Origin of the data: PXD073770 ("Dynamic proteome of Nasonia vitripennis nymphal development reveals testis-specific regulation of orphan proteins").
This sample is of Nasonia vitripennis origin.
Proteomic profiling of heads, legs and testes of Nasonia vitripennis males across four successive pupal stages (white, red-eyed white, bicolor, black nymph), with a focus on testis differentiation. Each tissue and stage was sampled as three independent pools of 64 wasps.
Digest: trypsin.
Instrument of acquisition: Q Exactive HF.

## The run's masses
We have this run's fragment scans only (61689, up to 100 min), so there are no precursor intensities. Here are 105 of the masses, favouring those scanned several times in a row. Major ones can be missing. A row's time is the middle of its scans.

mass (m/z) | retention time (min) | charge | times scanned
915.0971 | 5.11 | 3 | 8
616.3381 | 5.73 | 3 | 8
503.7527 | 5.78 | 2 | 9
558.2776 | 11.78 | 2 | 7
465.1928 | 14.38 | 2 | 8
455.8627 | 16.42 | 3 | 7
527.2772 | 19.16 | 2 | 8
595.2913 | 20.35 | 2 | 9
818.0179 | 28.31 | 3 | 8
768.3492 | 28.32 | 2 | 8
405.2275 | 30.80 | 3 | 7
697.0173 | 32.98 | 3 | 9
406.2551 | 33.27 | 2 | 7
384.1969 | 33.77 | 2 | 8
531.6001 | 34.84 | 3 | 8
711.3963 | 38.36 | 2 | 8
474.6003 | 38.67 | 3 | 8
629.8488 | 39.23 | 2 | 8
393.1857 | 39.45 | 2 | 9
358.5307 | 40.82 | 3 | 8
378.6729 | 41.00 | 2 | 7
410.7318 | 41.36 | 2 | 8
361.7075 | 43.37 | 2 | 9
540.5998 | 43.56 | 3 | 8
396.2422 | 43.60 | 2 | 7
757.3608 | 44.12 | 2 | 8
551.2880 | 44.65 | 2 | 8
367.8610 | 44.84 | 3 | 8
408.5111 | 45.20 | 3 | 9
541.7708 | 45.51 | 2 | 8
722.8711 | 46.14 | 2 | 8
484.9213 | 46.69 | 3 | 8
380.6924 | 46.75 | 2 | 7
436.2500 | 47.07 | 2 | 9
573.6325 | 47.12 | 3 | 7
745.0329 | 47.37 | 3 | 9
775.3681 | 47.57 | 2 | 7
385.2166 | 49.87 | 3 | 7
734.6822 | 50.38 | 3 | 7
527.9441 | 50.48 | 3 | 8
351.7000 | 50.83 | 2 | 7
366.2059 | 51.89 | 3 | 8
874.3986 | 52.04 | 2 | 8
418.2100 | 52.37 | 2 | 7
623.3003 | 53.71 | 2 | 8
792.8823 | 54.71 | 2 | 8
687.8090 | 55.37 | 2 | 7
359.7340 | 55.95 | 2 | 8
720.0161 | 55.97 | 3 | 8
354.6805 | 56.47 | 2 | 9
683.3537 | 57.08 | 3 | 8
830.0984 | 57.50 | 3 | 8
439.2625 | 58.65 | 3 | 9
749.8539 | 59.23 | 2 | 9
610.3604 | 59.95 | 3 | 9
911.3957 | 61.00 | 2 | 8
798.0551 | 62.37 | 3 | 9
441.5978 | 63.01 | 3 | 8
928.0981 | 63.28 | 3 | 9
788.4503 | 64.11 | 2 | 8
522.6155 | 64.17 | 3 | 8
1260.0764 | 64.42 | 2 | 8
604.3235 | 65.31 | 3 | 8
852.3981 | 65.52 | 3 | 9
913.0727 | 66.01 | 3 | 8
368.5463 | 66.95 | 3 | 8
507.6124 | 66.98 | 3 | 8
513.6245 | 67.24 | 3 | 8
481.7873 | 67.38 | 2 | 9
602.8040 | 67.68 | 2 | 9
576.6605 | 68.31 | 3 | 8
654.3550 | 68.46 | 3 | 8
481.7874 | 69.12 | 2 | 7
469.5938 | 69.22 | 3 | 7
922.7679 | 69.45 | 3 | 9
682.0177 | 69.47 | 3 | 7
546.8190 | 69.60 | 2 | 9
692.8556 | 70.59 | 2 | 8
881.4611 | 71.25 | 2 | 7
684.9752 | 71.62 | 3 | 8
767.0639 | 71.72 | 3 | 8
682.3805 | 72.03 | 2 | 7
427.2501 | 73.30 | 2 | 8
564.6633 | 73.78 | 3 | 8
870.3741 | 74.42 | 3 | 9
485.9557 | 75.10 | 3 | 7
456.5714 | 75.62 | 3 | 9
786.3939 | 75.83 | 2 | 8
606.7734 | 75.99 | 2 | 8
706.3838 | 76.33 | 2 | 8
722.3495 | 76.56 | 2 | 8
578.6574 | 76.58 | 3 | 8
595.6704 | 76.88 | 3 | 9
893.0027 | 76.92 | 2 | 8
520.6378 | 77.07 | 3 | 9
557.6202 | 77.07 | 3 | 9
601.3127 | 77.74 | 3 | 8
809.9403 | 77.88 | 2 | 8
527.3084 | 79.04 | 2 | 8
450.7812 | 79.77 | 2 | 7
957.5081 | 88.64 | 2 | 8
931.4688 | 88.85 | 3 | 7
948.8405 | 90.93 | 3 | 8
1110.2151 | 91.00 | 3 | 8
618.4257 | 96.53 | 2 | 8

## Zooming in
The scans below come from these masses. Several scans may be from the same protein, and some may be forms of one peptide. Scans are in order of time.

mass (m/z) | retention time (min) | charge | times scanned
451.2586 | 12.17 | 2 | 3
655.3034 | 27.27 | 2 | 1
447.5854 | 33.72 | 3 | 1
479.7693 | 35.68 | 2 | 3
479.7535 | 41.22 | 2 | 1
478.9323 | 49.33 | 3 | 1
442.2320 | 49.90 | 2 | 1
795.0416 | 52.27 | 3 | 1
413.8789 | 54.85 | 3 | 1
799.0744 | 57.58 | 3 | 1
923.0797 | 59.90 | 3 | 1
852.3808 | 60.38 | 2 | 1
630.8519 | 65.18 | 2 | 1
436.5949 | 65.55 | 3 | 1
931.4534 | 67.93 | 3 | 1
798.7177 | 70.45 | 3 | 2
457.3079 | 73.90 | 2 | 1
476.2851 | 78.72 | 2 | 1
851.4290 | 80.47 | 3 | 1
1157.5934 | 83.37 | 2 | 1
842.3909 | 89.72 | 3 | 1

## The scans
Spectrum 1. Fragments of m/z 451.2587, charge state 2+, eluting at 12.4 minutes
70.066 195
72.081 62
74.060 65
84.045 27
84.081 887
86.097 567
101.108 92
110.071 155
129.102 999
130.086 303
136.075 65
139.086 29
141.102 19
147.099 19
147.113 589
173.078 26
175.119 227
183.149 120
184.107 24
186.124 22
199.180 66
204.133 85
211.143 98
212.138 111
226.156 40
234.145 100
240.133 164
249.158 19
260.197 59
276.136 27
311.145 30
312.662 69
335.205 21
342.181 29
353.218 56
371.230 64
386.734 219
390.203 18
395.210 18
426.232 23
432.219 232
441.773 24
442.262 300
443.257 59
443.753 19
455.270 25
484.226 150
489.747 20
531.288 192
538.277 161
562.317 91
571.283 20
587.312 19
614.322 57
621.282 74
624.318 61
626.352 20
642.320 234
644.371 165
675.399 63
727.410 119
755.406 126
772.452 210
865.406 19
Match: EKLVGAER
Estimated confidence: 85%
Other candidates: KELENLR (confidence 10%)
Fragment assignments (best match): 72.081 -> immonium V, 84.045 -> immonium E-H2O, 84.081 -> immonium K-NH3, 86.097 -> immonium L/I, 101.108 -> immonium K, 175.119 -> y1, 240.133 -> b2-H2O, 353.218 -> b3-H2O, 371.230 -> b3, 386.734 -> y7^2+, 432.219 -> y4, 531.288 -> y5, 644.371 -> y6

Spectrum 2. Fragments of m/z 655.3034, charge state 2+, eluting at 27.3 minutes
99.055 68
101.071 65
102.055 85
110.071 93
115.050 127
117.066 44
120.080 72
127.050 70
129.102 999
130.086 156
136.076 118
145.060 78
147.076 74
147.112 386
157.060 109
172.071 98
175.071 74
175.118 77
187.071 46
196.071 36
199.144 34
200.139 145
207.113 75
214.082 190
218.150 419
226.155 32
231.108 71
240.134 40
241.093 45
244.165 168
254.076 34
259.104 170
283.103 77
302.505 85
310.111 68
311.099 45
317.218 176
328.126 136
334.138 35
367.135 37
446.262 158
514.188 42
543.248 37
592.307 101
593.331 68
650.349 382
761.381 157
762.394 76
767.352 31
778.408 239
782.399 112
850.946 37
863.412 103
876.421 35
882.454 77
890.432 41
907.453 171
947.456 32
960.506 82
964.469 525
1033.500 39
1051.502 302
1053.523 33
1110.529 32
Match: GGGSSGEQGFEVAK
Estimated confidence: 99%
Fragment assignments: 101.071 -> immonium Q, 102.055 -> immonium E, 115.050 -> b2, 117.066 -> GS-CO internal, 120.080 -> immonium F, 127.050 -> GS-H2O internal, 129.102 -> y1-H2O, 130.086 -> y1-NH3, 145.060 -> GS internal, 147.076 -> SS-CO internal, 147.112 -> y1, 157.060 -> SS-H2O internal, 172.071 -> b3, 175.071 -> SS internal, 187.071 -> GE internal, 200.139 -> y2-H2O, 218.150 -> y2, 231.108 -> a4, 241.093 -> b4-H2O, 259.104 -> b4, 317.218 -> y3, 328.126 -> b5-H2O, 334.138 -> GFE internal, 446.262 -> y4, 514.188 -> b7-H2O, 593.331 -> y5, 650.349 -> y6, 761.381 -> y7-NH3, 778.408 -> y7, 890.432 -> y8-NH3, 907.453 -> y8, 947.456 -> y9-NH3, 964.469 -> y9, 1033.500 -> y10-H2O, 1051.502 -> y10

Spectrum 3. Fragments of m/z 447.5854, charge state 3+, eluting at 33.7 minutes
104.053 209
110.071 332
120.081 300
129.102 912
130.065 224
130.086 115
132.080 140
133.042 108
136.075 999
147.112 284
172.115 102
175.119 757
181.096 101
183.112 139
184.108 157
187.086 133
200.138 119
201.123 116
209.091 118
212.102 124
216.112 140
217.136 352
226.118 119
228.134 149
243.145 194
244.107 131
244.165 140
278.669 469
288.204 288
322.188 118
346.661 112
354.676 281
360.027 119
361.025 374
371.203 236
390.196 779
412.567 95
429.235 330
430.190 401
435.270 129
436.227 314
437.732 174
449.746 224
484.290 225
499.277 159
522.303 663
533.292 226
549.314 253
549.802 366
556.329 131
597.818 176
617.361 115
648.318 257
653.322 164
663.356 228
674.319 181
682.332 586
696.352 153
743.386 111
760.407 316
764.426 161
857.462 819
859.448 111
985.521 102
Match: LNKQPPNINFR
Estimated confidence: 99%
Fragment assignments: 120.081 -> immonium F, 175.119 -> y1, 200.138 -> a2, 228.134 -> b2, 322.188 -> y2, 371.203 -> NKQ internal, 429.235 -> y7^2+, 436.227 -> y3, 484.290 -> b4, 549.314 -> y4, 663.356 -> y5, 743.386 -> y6-NH3, 760.407 -> y6, 857.462 -> y7, 985.521 -> y8

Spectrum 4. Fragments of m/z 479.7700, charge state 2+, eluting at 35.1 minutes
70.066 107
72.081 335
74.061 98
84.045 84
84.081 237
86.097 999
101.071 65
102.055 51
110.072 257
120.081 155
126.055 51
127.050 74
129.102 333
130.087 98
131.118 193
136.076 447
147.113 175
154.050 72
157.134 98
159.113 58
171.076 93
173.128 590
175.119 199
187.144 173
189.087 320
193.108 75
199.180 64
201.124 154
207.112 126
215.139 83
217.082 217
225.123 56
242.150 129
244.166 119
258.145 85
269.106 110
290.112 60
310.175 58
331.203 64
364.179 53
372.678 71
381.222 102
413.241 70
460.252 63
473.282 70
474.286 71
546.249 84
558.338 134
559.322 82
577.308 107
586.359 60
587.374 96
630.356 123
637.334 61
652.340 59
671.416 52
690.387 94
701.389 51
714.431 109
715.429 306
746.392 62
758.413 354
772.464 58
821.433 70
Match: SLGAAVEGVR
Estimated confidence: 99%
Fragment assignments: 72.081 -> immonium V, 84.045 -> immonium E-H2O, 86.097 -> immonium L/I, 102.055 -> immonium E, 173.128 -> a2, 175.119 -> y1, 201.124 -> b2, 242.150 -> LGA internal, 258.145 -> b3, 331.203 -> y3, 460.252 -> y4, 559.322 -> y5, 630.356 -> y6, 701.389 -> y7, 758.413 -> y8

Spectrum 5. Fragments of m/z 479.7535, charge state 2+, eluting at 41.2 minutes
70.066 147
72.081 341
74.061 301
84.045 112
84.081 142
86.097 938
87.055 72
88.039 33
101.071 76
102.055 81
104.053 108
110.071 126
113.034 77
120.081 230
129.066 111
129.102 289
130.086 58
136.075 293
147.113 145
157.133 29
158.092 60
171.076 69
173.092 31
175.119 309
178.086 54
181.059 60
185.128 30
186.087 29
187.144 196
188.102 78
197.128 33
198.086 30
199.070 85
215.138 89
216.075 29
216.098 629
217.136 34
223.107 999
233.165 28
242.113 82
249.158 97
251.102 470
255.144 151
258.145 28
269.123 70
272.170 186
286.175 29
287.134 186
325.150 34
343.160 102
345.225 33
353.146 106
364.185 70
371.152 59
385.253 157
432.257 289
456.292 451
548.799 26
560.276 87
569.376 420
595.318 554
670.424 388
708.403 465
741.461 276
Match: SYLYSVAR
Estimated confidence: 99%
Fragment assignments: 72.081 -> immonium V, 86.097 -> immonium L/I, 136.075 -> immonium Y, 158.092 -> y1-NH3, 175.119 -> y1, 223.107 -> a2, 251.102 -> b2, 258.145 -> SVA internal, 345.225 -> y3, 364.185 -> b3, 432.257 -> y4, 595.318 -> y5, 708.403 -> y6
Likely interfering peptide: TNATLALPR (2+), giving 216.098 -> b2, 272.170 -> y2, 287.134 -> b3, 385.253 -> y3, 456.292 -> y4, 569.376 -> y5, 670.424 -> y6, 741.461 -> y7

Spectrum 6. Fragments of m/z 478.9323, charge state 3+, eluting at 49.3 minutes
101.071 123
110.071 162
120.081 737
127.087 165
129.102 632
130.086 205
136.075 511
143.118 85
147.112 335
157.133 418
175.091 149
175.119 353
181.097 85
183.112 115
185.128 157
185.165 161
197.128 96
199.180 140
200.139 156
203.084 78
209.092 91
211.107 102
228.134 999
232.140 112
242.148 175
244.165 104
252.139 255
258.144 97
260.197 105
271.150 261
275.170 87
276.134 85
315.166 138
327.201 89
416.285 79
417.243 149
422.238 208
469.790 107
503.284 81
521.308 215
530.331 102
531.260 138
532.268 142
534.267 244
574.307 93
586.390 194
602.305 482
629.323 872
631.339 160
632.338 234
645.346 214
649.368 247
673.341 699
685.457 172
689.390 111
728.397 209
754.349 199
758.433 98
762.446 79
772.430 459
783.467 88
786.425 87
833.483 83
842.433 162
Match: RNPYAAIQVFQK
Estimated confidence: 99%
Fragment assignments: 101.071 -> immonium Q, 120.081 -> immonium F, 129.102 -> y1-H2O, 130.086 -> y1-NH3, 136.075 -> immonium Y, 147.112 -> y1, 258.144 -> y2-NH3, 271.150 -> b2, 275.170 -> y2, 417.243 -> y7^2+, 422.238 -> y3, 521.308 -> y4, 531.260 -> b4, 574.307 -> y10-NH3^2+, 602.305 -> b5, 631.339 -> y11-NH3^2+, 632.338 -> y5-NH3, 645.346 -> a6, 649.368 -> y5, 673.341 -> b6, 758.433 -> a7, 762.446 -> y6, 786.425 -> b7, 833.483 -> y7

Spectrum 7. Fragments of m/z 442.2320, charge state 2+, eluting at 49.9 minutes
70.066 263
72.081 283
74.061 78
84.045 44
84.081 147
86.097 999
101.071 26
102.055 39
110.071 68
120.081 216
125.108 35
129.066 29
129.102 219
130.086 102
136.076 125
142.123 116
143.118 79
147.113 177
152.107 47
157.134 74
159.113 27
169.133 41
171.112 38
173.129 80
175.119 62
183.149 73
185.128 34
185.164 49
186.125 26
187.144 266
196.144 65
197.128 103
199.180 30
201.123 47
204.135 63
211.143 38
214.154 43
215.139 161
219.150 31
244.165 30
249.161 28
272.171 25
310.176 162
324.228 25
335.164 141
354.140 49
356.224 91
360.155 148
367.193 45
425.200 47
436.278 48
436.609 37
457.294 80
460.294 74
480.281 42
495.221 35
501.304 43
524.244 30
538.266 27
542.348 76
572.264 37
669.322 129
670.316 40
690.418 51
Match: LTPFDYK
Estimated confidence: 99%
Fragment assignments: 70.066 -> immonium P, 74.061 -> immonium T, 84.081 -> immonium K-NH3, 86.097 -> immonium L/I, 120.081 -> immonium F, 129.102 -> y1-H2O, 130.086 -> y1-NH3, 136.076 -> immonium Y, 147.113 -> y1, 187.144 -> a2, 197.128 -> b2-H2O, 215.139 -> b2, 310.176 -> y2, 335.164 -> y5^2+, 360.155 -> PFD internal, 425.200 -> y3, 572.264 -> y4, 669.322 -> y5

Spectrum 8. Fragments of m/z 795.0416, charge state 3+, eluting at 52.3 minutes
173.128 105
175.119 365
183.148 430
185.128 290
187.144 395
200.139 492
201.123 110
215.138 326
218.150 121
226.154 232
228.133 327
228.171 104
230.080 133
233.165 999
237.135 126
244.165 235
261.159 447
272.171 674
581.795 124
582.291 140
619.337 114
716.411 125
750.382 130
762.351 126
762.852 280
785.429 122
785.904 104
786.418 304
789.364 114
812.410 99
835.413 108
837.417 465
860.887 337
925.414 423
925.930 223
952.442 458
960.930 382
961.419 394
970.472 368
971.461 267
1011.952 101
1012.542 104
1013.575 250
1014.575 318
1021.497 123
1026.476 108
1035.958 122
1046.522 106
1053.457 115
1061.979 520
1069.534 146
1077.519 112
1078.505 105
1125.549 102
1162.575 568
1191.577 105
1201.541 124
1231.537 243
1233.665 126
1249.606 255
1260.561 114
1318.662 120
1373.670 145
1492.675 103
Match: FLTTAENNGGESPLDSMTNEKK
Estimated confidence: 99%
Fragment assignments: 233.165 -> a2, 261.159 -> b2, 581.795 -> y10^2+, 582.291 -> y10^2+ isotope, 619.337 -> y5, 750.382 -> y6, 789.364 -> precursor-NH3^3+, 837.417 -> y7, 860.887 -> y16^2+, 925.414 -> y17^2+, 952.442 -> y8, 960.930 -> y18^2+, 1053.457 -> y20-NH3^2+, 1061.979 -> y20^2+, 1162.575 -> y10, 1249.606 -> y11, 1492.675 -> y14

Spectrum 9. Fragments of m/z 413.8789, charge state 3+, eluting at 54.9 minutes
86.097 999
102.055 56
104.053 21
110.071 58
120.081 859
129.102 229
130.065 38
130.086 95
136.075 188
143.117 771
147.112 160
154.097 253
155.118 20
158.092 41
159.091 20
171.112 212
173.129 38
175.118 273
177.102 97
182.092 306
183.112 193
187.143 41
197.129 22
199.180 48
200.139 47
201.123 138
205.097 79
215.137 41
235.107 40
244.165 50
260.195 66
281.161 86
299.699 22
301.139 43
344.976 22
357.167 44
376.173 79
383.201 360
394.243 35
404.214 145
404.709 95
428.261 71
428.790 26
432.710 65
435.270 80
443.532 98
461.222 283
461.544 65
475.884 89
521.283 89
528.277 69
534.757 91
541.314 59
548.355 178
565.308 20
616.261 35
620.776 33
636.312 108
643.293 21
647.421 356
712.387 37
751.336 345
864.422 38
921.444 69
Match: GLFGIDDSMKR at M+1
Estimated confidence: 99%
Fragment assignments: 86.097 -> immonium L/I, 104.053 -> immonium M, 120.081 -> immonium F, 143.117 -> a2, 158.092 -> y1-NH3, 171.112 -> b2, 175.118 -> y1, 177.102 -> FG-CO internal, 205.097 -> FG internal, 376.173 -> y6^2+, 432.710 -> y7^2+, 461.222 -> y8^2+, 521.283 -> y4, 534.757 -> y9^2+, 636.312 -> y5, 751.336 -> y6, 864.422 -> y7, 921.444 -> y8

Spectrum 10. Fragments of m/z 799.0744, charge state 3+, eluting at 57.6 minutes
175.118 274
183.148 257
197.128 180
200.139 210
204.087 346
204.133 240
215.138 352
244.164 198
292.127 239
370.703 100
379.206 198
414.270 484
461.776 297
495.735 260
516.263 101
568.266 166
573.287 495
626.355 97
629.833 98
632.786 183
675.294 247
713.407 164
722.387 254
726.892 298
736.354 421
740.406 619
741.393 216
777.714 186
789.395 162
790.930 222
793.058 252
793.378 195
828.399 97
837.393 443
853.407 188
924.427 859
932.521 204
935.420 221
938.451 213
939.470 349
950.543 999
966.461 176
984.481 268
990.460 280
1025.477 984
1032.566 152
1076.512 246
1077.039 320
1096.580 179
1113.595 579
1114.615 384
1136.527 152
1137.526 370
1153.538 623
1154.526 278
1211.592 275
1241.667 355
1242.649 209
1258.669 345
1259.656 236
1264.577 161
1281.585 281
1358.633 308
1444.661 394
Match: YTAKPYEHFPEYGVAEVPIGK
Estimated confidence: 90%
Fragment assignments: 204.133 -> y2, 414.270 -> y4, 495.735 -> b8^2+, 629.833 -> y12^2+, 713.407 -> y7, 793.058 -> precursor-H2O^3+, 853.407 -> b7, 966.461 -> y17^2+, 990.460 -> b8, 1032.566 -> y10, 1137.526 -> b9, 1258.669 -> y12
Likely interfering peptide: ELNLRNPIYQQTSTYGHFGR (3+), giving 175.118 -> y1, 379.206 -> y3, 516.263 -> y4, 573.287 -> y5, 626.355 -> b5, 837.393 -> y7, 924.427 -> y8, 1025.477 -> y9, 1113.595 -> b9, 1153.538 -> y10, 1281.585 -> y11

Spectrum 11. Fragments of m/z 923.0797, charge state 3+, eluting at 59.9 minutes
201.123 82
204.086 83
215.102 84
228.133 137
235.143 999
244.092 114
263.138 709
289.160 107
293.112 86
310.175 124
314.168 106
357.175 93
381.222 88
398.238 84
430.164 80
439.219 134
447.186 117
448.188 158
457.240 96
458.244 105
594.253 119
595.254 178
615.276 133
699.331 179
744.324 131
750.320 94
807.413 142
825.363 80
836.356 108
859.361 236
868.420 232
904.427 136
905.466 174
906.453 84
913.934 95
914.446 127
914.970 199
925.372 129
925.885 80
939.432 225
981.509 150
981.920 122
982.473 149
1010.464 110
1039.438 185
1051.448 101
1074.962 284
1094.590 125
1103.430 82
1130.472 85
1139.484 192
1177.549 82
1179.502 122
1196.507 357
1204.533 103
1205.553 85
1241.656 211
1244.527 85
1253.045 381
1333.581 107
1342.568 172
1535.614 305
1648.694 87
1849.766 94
Match: YVINEADINSIGSC[+57.0215]KEDC[+57.0215]PYYEK
Estimated confidence: 98%
Fragment assignments: 201.123 -> SI internal, 228.133 -> IN internal, 235.143 -> a2, 244.092 -> NE internal, 263.138 -> b2, 293.112 -> YE internal, 357.175 -> INE internal, 439.219 -> y3, 699.331 -> y5, 859.361 -> y6, 981.920 -> y16^2+, 1039.438 -> y17^2+, 1074.962 -> y18^2+, 1103.430 -> y8, 1130.472 -> y19-H2O^2+, 1139.484 -> y19^2+, 1196.507 -> y20^2+, 1244.527 -> y21-NH3^2+, 1253.045 -> y21^2+, 1535.614 -> y12, 1648.694 -> y13, 1849.766 -> y15

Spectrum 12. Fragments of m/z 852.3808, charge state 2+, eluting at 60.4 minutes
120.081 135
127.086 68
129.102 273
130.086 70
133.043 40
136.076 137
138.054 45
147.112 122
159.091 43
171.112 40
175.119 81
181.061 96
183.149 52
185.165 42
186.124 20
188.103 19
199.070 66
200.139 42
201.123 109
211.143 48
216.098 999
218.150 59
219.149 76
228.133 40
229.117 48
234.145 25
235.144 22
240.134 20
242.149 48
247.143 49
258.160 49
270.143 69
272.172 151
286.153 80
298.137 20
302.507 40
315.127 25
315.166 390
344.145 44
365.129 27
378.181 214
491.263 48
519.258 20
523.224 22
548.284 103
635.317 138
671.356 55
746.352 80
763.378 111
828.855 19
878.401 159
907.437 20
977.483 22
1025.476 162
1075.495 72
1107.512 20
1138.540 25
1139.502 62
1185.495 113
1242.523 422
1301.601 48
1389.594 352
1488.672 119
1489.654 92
Match: SQVFGC[+57.0215]FDQSGIC[+57.0215]AK
Estimated confidence: 99%
Fragment assignments: 120.081 -> immonium F, 129.102 -> y1-H2O, 130.086 -> y1-NH3, 133.043 -> immonium C(cam), 147.112 -> y1, 171.112 -> GI internal, 188.103 -> a2, 199.070 -> b2-NH3, 200.139 -> y2-H2O, 201.123 -> y2-NH3, 216.098 -> b2, 218.150 -> y2, 219.149 -> VF-CO internal, 228.133 -> QV internal, 247.143 -> VF internal, 298.137 -> b3-NH3, 315.166 -> b3, 365.129 -> FGC[+57.0215] internal, 378.181 -> y3, 491.263 -> y4, 519.258 -> b5, 548.284 -> y5, 635.317 -> y6, 746.352 -> y7-NH3, 763.378 -> y7, 878.401 -> y8, 1025.476 -> y9, 1185.495 -> y10, 1242.523 -> y11, 1389.594 -> y12, 1488.672 -> y13

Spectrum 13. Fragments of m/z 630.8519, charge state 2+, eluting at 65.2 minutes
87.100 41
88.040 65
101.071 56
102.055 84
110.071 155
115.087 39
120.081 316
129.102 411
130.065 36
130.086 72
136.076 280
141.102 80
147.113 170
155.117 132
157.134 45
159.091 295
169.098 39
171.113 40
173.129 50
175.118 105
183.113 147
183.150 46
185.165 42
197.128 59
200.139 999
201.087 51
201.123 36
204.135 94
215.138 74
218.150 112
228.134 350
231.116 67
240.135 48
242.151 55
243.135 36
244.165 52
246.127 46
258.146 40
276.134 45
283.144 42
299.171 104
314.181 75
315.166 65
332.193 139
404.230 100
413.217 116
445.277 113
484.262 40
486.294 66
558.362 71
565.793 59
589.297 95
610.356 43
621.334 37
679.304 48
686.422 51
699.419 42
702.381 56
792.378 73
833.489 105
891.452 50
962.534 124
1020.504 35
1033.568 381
Match: NIAEFQLIQGK
Estimated confidence: 99%
Fragment assignments: 101.071 -> immonium Q, 102.055 -> immonium E, 120.081 -> immonium F, 129.102 -> y1-H2O, 130.086 -> y1-NH3, 147.113 -> y1, 200.139 -> a2, 201.087 -> AE internal, 204.135 -> y2, 228.134 -> b2, 242.151 -> QL internal, 276.134 -> FQ internal, 299.171 -> b3, 314.181 -> y3-H2O, 315.166 -> y3-NH3, 332.193 -> y3, 445.277 -> y4, 558.362 -> y5, 686.422 -> y6, 833.489 -> y7, 962.534 -> y8, 1033.568 -> y9

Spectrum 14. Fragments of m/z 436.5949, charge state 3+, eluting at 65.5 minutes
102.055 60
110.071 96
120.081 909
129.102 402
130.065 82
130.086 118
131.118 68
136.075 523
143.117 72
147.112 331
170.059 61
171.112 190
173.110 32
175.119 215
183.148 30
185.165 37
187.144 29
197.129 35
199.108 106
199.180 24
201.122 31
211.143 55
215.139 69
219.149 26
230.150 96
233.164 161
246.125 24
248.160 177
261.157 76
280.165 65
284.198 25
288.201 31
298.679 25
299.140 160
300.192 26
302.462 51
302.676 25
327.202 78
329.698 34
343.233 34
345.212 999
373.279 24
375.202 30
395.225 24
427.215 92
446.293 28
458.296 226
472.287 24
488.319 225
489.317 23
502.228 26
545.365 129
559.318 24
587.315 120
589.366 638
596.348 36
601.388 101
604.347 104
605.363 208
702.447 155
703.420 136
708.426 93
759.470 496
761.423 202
Match: TKLFNVFIPTK
Estimated confidence: 99%
Fragment assignments: 120.081 -> immonium F, 129.102 -> y1-H2O, 130.086 -> y1-NH3, 147.112 -> y1, 173.110 -> y3^2+, 183.148 -> IP-CO internal, 199.108 -> PT internal, 211.143 -> IP internal, 230.150 -> b2, 233.164 -> LF-CO internal, 248.160 -> y2, 261.157 -> LF internal, 302.676 -> b5^2+, 327.202 -> y3-H2O, 343.233 -> b3, 345.212 -> y3, 375.202 -> LFN internal, 458.296 -> y4, 472.287 -> b4-H2O, 587.315 -> b5-NH3, 604.347 -> b5, 605.363 -> y5
Likely interfering peptide: LGITSLIR (2+), giving 171.112 -> b2, 175.119 -> y1, 284.198 -> b3, 288.201 -> y2, 488.319 -> y4, 589.366 -> y5, 702.447 -> y6, 759.470 -> y7

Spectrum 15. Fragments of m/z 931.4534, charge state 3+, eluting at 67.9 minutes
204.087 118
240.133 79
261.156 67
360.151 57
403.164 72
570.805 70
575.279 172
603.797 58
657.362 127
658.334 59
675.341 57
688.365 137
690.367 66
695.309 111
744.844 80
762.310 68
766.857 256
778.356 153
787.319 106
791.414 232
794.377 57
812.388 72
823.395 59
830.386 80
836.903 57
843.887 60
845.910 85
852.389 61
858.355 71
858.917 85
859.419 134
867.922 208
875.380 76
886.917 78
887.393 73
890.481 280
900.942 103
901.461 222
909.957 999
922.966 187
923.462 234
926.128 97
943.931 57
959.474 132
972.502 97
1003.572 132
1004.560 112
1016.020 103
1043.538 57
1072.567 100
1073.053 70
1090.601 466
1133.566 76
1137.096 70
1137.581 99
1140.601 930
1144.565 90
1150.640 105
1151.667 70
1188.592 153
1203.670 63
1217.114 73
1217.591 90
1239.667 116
Match: GSNTC[+57.0215]ELIFENC[+57.0215]KVPAANVLGQENK
Estimated confidence: 99%
Fragment assignments: 240.133 -> PAA internal, 261.156 -> y2, 360.151 -> b4, 403.164 -> C[+57.0215]EL internal, 570.805 -> y11^2+, 575.279 -> y5, 688.365 -> y6, 762.310 -> b7, 858.355 -> b8-NH3, 875.380 -> b8, 901.461 -> y8, 959.474 -> y17^2+, 972.502 -> y9, 1016.020 -> y18^2+, 1043.538 -> y10, 1072.567 -> y19^2+, 1137.096 -> y20^2+, 1140.601 -> y11, 1217.114 -> y21^2+, 1239.667 -> y12

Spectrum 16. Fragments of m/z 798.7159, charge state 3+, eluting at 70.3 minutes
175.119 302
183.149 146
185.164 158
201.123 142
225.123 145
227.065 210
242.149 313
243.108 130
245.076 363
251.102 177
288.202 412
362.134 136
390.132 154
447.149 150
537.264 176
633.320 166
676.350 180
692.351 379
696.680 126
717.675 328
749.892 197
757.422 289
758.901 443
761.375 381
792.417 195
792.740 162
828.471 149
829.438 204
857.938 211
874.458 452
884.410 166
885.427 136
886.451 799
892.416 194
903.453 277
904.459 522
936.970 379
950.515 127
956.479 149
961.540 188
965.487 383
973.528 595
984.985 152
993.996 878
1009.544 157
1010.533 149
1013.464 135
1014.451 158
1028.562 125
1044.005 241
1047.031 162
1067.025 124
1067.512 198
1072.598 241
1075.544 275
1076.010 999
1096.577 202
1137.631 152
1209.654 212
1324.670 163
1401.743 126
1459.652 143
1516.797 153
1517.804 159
Match: EDYGGTGGGYLDHVVIQEELSR
Estimated confidence: 99%
Fragment assignments: 175.119 -> y1, 201.123 -> LS internal, 227.065 -> b2-H2O, 242.149 -> IQ internal, 245.076 -> b2, 390.132 -> b3-H2O, 447.149 -> b4-H2O, 633.320 -> y5, 761.375 -> y6, 857.938 -> y15^2+, 874.458 -> y7, 886.451 -> y16^2+, 936.970 -> y17^2+, 956.479 -> y18-H2O^2+, 965.487 -> y18^2+, 973.528 -> y8, 984.985 -> y19-H2O^2+, 993.996 -> y19^2+, 1067.025 -> y20-NH3^2+, 1072.598 -> y9, 1209.654 -> y10, 1324.670 -> y11

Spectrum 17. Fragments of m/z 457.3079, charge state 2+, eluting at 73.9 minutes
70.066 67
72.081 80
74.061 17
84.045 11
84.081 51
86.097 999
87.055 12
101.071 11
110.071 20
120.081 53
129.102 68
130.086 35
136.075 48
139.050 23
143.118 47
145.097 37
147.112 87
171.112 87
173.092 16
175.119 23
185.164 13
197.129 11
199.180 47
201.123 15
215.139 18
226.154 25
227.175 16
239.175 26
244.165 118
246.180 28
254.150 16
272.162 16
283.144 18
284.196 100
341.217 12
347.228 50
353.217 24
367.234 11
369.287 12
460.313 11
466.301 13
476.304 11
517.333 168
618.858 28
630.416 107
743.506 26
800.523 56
Match: LGLLGITVK
Estimated confidence: 99%
Fragment assignments: 72.081 -> immonium V, 74.061 -> immonium T, 84.081 -> immonium K-NH3, 86.097 -> immonium L/I, 129.102 -> y1-H2O, 130.086 -> y1-NH3, 143.118 -> a2, 147.112 -> y1, 171.112 -> b2, 197.129 -> IT-H2O internal, 199.180 -> LL-CO internal, 201.123 -> TV internal, 215.139 -> IT internal, 227.175 -> LL internal, 246.180 -> y2, 254.150 -> GIT-H2O internal, 272.162 -> GIT internal, 284.196 -> b3, 341.217 -> GLLG internal, 347.228 -> y3, 460.313 -> y4, 517.333 -> y5, 630.416 -> y6, 743.506 -> y7, 800.523 -> y8

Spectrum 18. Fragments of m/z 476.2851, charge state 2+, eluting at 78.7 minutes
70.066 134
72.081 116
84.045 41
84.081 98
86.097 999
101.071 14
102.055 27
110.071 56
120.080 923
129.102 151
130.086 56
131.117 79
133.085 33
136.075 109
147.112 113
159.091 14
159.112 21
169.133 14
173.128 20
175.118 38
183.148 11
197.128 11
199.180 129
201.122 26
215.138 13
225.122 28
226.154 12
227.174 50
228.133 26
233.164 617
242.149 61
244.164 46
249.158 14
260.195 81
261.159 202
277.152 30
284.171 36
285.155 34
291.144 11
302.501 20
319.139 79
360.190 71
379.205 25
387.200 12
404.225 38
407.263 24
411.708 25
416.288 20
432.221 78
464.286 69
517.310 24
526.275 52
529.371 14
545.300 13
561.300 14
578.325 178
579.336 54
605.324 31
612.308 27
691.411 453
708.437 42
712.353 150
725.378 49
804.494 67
Match: FLINGFLK
Estimated confidence: 99%
Fragment assignments: 84.081 -> immonium K-NH3, 86.097 -> immonium L/I, 120.080 -> immonium F, 129.102 -> y1-H2O, 130.086 -> y1-NH3, 147.112 -> y1, 199.180 -> LI-CO internal, 227.174 -> LI internal, 228.133 -> IN internal, 233.164 -> a2, 260.195 -> y2, 261.159 -> b2, 285.155 -> ING internal, 319.139 -> NGF internal, 407.263 -> y3, 432.221 -> INGF internal, 464.286 -> y4, 517.310 -> a5, 545.300 -> b5, 561.300 -> y5-NH3, 578.325 -> y5, 691.411 -> y6, 804.494 -> y7

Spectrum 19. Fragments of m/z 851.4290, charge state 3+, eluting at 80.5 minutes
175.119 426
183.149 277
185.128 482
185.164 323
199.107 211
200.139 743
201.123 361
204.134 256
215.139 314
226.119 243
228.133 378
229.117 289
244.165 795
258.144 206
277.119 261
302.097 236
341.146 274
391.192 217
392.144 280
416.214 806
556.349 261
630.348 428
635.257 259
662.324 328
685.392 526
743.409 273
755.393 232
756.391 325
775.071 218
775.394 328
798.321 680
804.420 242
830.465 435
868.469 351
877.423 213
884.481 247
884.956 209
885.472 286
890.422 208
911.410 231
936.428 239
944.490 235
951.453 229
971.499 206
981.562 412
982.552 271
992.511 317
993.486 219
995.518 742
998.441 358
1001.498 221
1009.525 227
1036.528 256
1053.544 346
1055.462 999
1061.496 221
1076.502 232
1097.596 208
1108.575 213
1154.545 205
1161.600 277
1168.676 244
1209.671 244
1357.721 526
Match: VNYIHQLILDEGVGSLYEDSER at M+3
Estimated confidence: 99%
Fragment assignments: 175.119 -> y1, 258.144 -> GSL internal, 302.097 -> DEG internal, 391.192 -> y3, 635.257 -> y5, 755.393 -> b6, 756.391 -> b6 isotope, 798.321 -> y6, 868.469 -> b7, 911.410 -> y7, 981.562 -> b8, 998.441 -> y8, 1055.462 -> y9, 1154.545 -> y10, 1209.671 -> b10

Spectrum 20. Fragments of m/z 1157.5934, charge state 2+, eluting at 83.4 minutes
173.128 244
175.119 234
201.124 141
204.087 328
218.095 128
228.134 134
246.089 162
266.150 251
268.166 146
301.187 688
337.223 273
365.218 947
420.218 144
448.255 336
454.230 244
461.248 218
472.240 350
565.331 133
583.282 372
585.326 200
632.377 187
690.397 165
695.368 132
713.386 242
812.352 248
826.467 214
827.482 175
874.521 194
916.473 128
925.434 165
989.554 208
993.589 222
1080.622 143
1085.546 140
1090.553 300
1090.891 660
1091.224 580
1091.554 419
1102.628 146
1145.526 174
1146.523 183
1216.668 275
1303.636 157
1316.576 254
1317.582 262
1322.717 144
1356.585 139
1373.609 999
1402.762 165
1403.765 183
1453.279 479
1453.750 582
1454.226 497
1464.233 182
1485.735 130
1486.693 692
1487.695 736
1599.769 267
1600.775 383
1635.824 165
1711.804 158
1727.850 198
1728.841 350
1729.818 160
Match: TALDAIQILGGNGYINDYSTGR at M+2
Estimated confidence: 90%
Fragment assignments: 175.119 -> y1, 228.134 -> LGG internal, 268.166 -> b3-H2O, 420.218 -> y4, 454.230 -> b5-H2O, 472.240 -> b5, 583.282 -> y5, 585.326 -> b6, 695.368 -> b7-H2O, 713.386 -> b7, 812.352 -> y7, 826.467 -> b8, 925.434 -> y8, 1145.526 -> y10, 1146.523 -> y10 isotope, 1316.576 -> y12, 1317.582 -> y12 isotope, 1356.585 -> y13-NH3, 1373.609 -> y13, 1486.693 -> y14, 1487.695 -> y14 isotope, 1599.769 -> y15, 1600.775 -> y15 isotope, 1727.850 -> y16, 1728.841 -> y16 isotope

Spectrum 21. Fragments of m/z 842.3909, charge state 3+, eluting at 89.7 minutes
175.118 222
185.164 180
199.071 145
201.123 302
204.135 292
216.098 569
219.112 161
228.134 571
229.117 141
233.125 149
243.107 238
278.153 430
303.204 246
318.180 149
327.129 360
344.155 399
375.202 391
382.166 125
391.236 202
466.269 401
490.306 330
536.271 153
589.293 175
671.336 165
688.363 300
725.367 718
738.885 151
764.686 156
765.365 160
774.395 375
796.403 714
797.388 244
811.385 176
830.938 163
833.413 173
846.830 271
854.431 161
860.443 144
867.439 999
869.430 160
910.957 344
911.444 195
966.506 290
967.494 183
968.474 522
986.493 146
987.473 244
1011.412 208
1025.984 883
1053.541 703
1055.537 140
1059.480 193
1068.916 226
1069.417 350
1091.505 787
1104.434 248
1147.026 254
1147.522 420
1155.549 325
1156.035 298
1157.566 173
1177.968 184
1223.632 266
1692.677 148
Match: TNQMDDC[+57.0215]IAQLDRDLMDVLMK
Estimated confidence: 99%
Fragment assignments: 199.071 -> b2-NH3, 216.098 -> b2, 278.153 -> y2, 327.129 -> b3-NH3, 344.155 -> b3, 391.236 -> y3, 490.306 -> y4, 738.885 -> y12^2+, 774.395 -> y13^2+, 830.938 -> y14^2+, 910.957 -> y15^2+, 968.474 -> y16^2+, 1025.984 -> y17^2+, 1091.505 -> y18^2+, 1147.026 -> y19-NH3^2+, 1147.522 -> y19-NH3^2+ isotope, 1155.549 -> y19^2+
Likely interfering peptide: LNFVDVATGSLGQGLSVAAGMAYVGK (3+), giving 204.135 -> y2, 228.134 -> b2, 303.204 -> y3, 375.202 -> b3, 466.269 -> y4, 688.363 -> b6, 725.367 -> y7, 796.403 -> y8, 867.439 -> y9, 966.506 -> y10, 1053.541 -> y11

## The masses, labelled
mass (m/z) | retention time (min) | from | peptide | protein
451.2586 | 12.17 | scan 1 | EKLVGAER | -
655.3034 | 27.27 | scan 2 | GGGSSGEQGFEVAK | Developmentally-regulated GTP-binding protein 1 (A0A7M7GD29)
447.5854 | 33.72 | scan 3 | LNKQPPNINFR | Developmentally-regulated GTP-binding protein 1 (A0A7M7GD29)
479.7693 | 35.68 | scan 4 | SLGAAVEGVR | Glycine N-methyltransferase (A0A7M7G6U1)
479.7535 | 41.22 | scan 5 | SYLYSVAR | Isovaleryl-CoA dehydrogenase, mitochondrial (A0A7M7GC17)
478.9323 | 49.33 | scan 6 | RNPYAAIQVFQK | Uncharacterized protein (A0A7M7GDK8)
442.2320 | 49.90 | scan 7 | LTPFDYK | Uncharacterized protein (A0A7M7GDK8)
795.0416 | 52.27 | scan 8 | FLTTAENNGGESPLDSMTNEKK | Uncharacterized protein (A0A7M7GDK8)
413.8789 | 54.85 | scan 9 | GLFGIDDSMKR at M+1 | Vitellogenin domain-containing protein (A0A7M7G6M5)
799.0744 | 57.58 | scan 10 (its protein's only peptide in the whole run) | YTAKPYEHFPEYGVAEVPIGK | 39S ribosomal protein L1, mitochondrial (A0A7M7LJM4) (rests on one peptide)
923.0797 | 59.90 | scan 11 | YVINEADINSIGSC[+57.0215]KEDC[+57.0215]PYYEK | Uncharacterized protein (A0A7M7GDK8)
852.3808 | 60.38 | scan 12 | SQVFGC[+57.0215]FDQSGIC[+57.0215]AK | Uncharacterized protein (A0A7M7GDK8)
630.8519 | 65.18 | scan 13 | NIAEFQLIQGK | Isovaleryl-CoA dehydrogenase, mitochondrial (A0A7M7GC17)
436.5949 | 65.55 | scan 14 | TKLFNVFIPTK | Vitellogenin domain-containing protein (A0A7M7G6M5)
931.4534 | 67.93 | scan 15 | GSNTC[+57.0215]ELIFENC[+57.0215]KVPAANVLGQENK | Isovaleryl-CoA dehydrogenase, mitochondrial (A0A7M7GC17)
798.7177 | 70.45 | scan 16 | EDYGGTGGGYLDHVVIQEELSR | Isovaleryl-CoA dehydrogenase, mitochondrial (A0A7M7GC17)
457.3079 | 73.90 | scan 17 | LGLLGITVK | Isovaleryl-CoA dehydrogenase, mitochondrial (A0A7M7GC17)
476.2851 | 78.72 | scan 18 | FLINGFLK | Vitellogenin domain-containing protein (A0A7M7G6M5)
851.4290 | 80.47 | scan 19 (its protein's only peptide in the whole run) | VNYIHQLILDEGVGSLYEDSER at M+3 | Tetratricopeptide repeat protein 27 (A0A7M7G7G3) (rests on one peptide)
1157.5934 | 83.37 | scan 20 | TALDAIQILGGNGYINDYSTGR at M+2 | Isovaleryl-CoA dehydrogenase, mitochondrial (A0A7M7GC17)
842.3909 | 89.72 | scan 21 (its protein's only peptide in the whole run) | TNQMDDC[+57.0215]IAQLDRDLMDVLMK | Actin-related protein 2/3 complex subunit 5 (A0A7M7LUL6) (rests on one peptide)

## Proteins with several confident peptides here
- Scans 2 and 3: 2 peptides of Developmentally-regulated GTP-binding protein 1 (100114563, A0A7M7GD29). These scans cover residues 47-60 and 171-181 of its 367 residues.
- Scans 5, 13, 15, 16, 17 and 20: 6 peptides of Isovaleryl-CoA dehydrogenase, mitochondrial (100123480, A0A7M7GC17). These scans cover residues 87-117, 247-271, 315-325, 338-345 and 371-392 of its 423 residues.
- Scans 6, 7, 8, 11 and 12: 5 peptides of Uncharacterized protein (A0A7M7GDK8). These scans cover residues 168-189, 309-358 and 562-568 of its 670 residues.
- Scans 9, 14 and 18: 3 peptides of Vitellogenin domain-containing protein (A0A7M7G6M5). These scans cover residues 55-62, 877-887 and 995-1005 of its 1448 residues.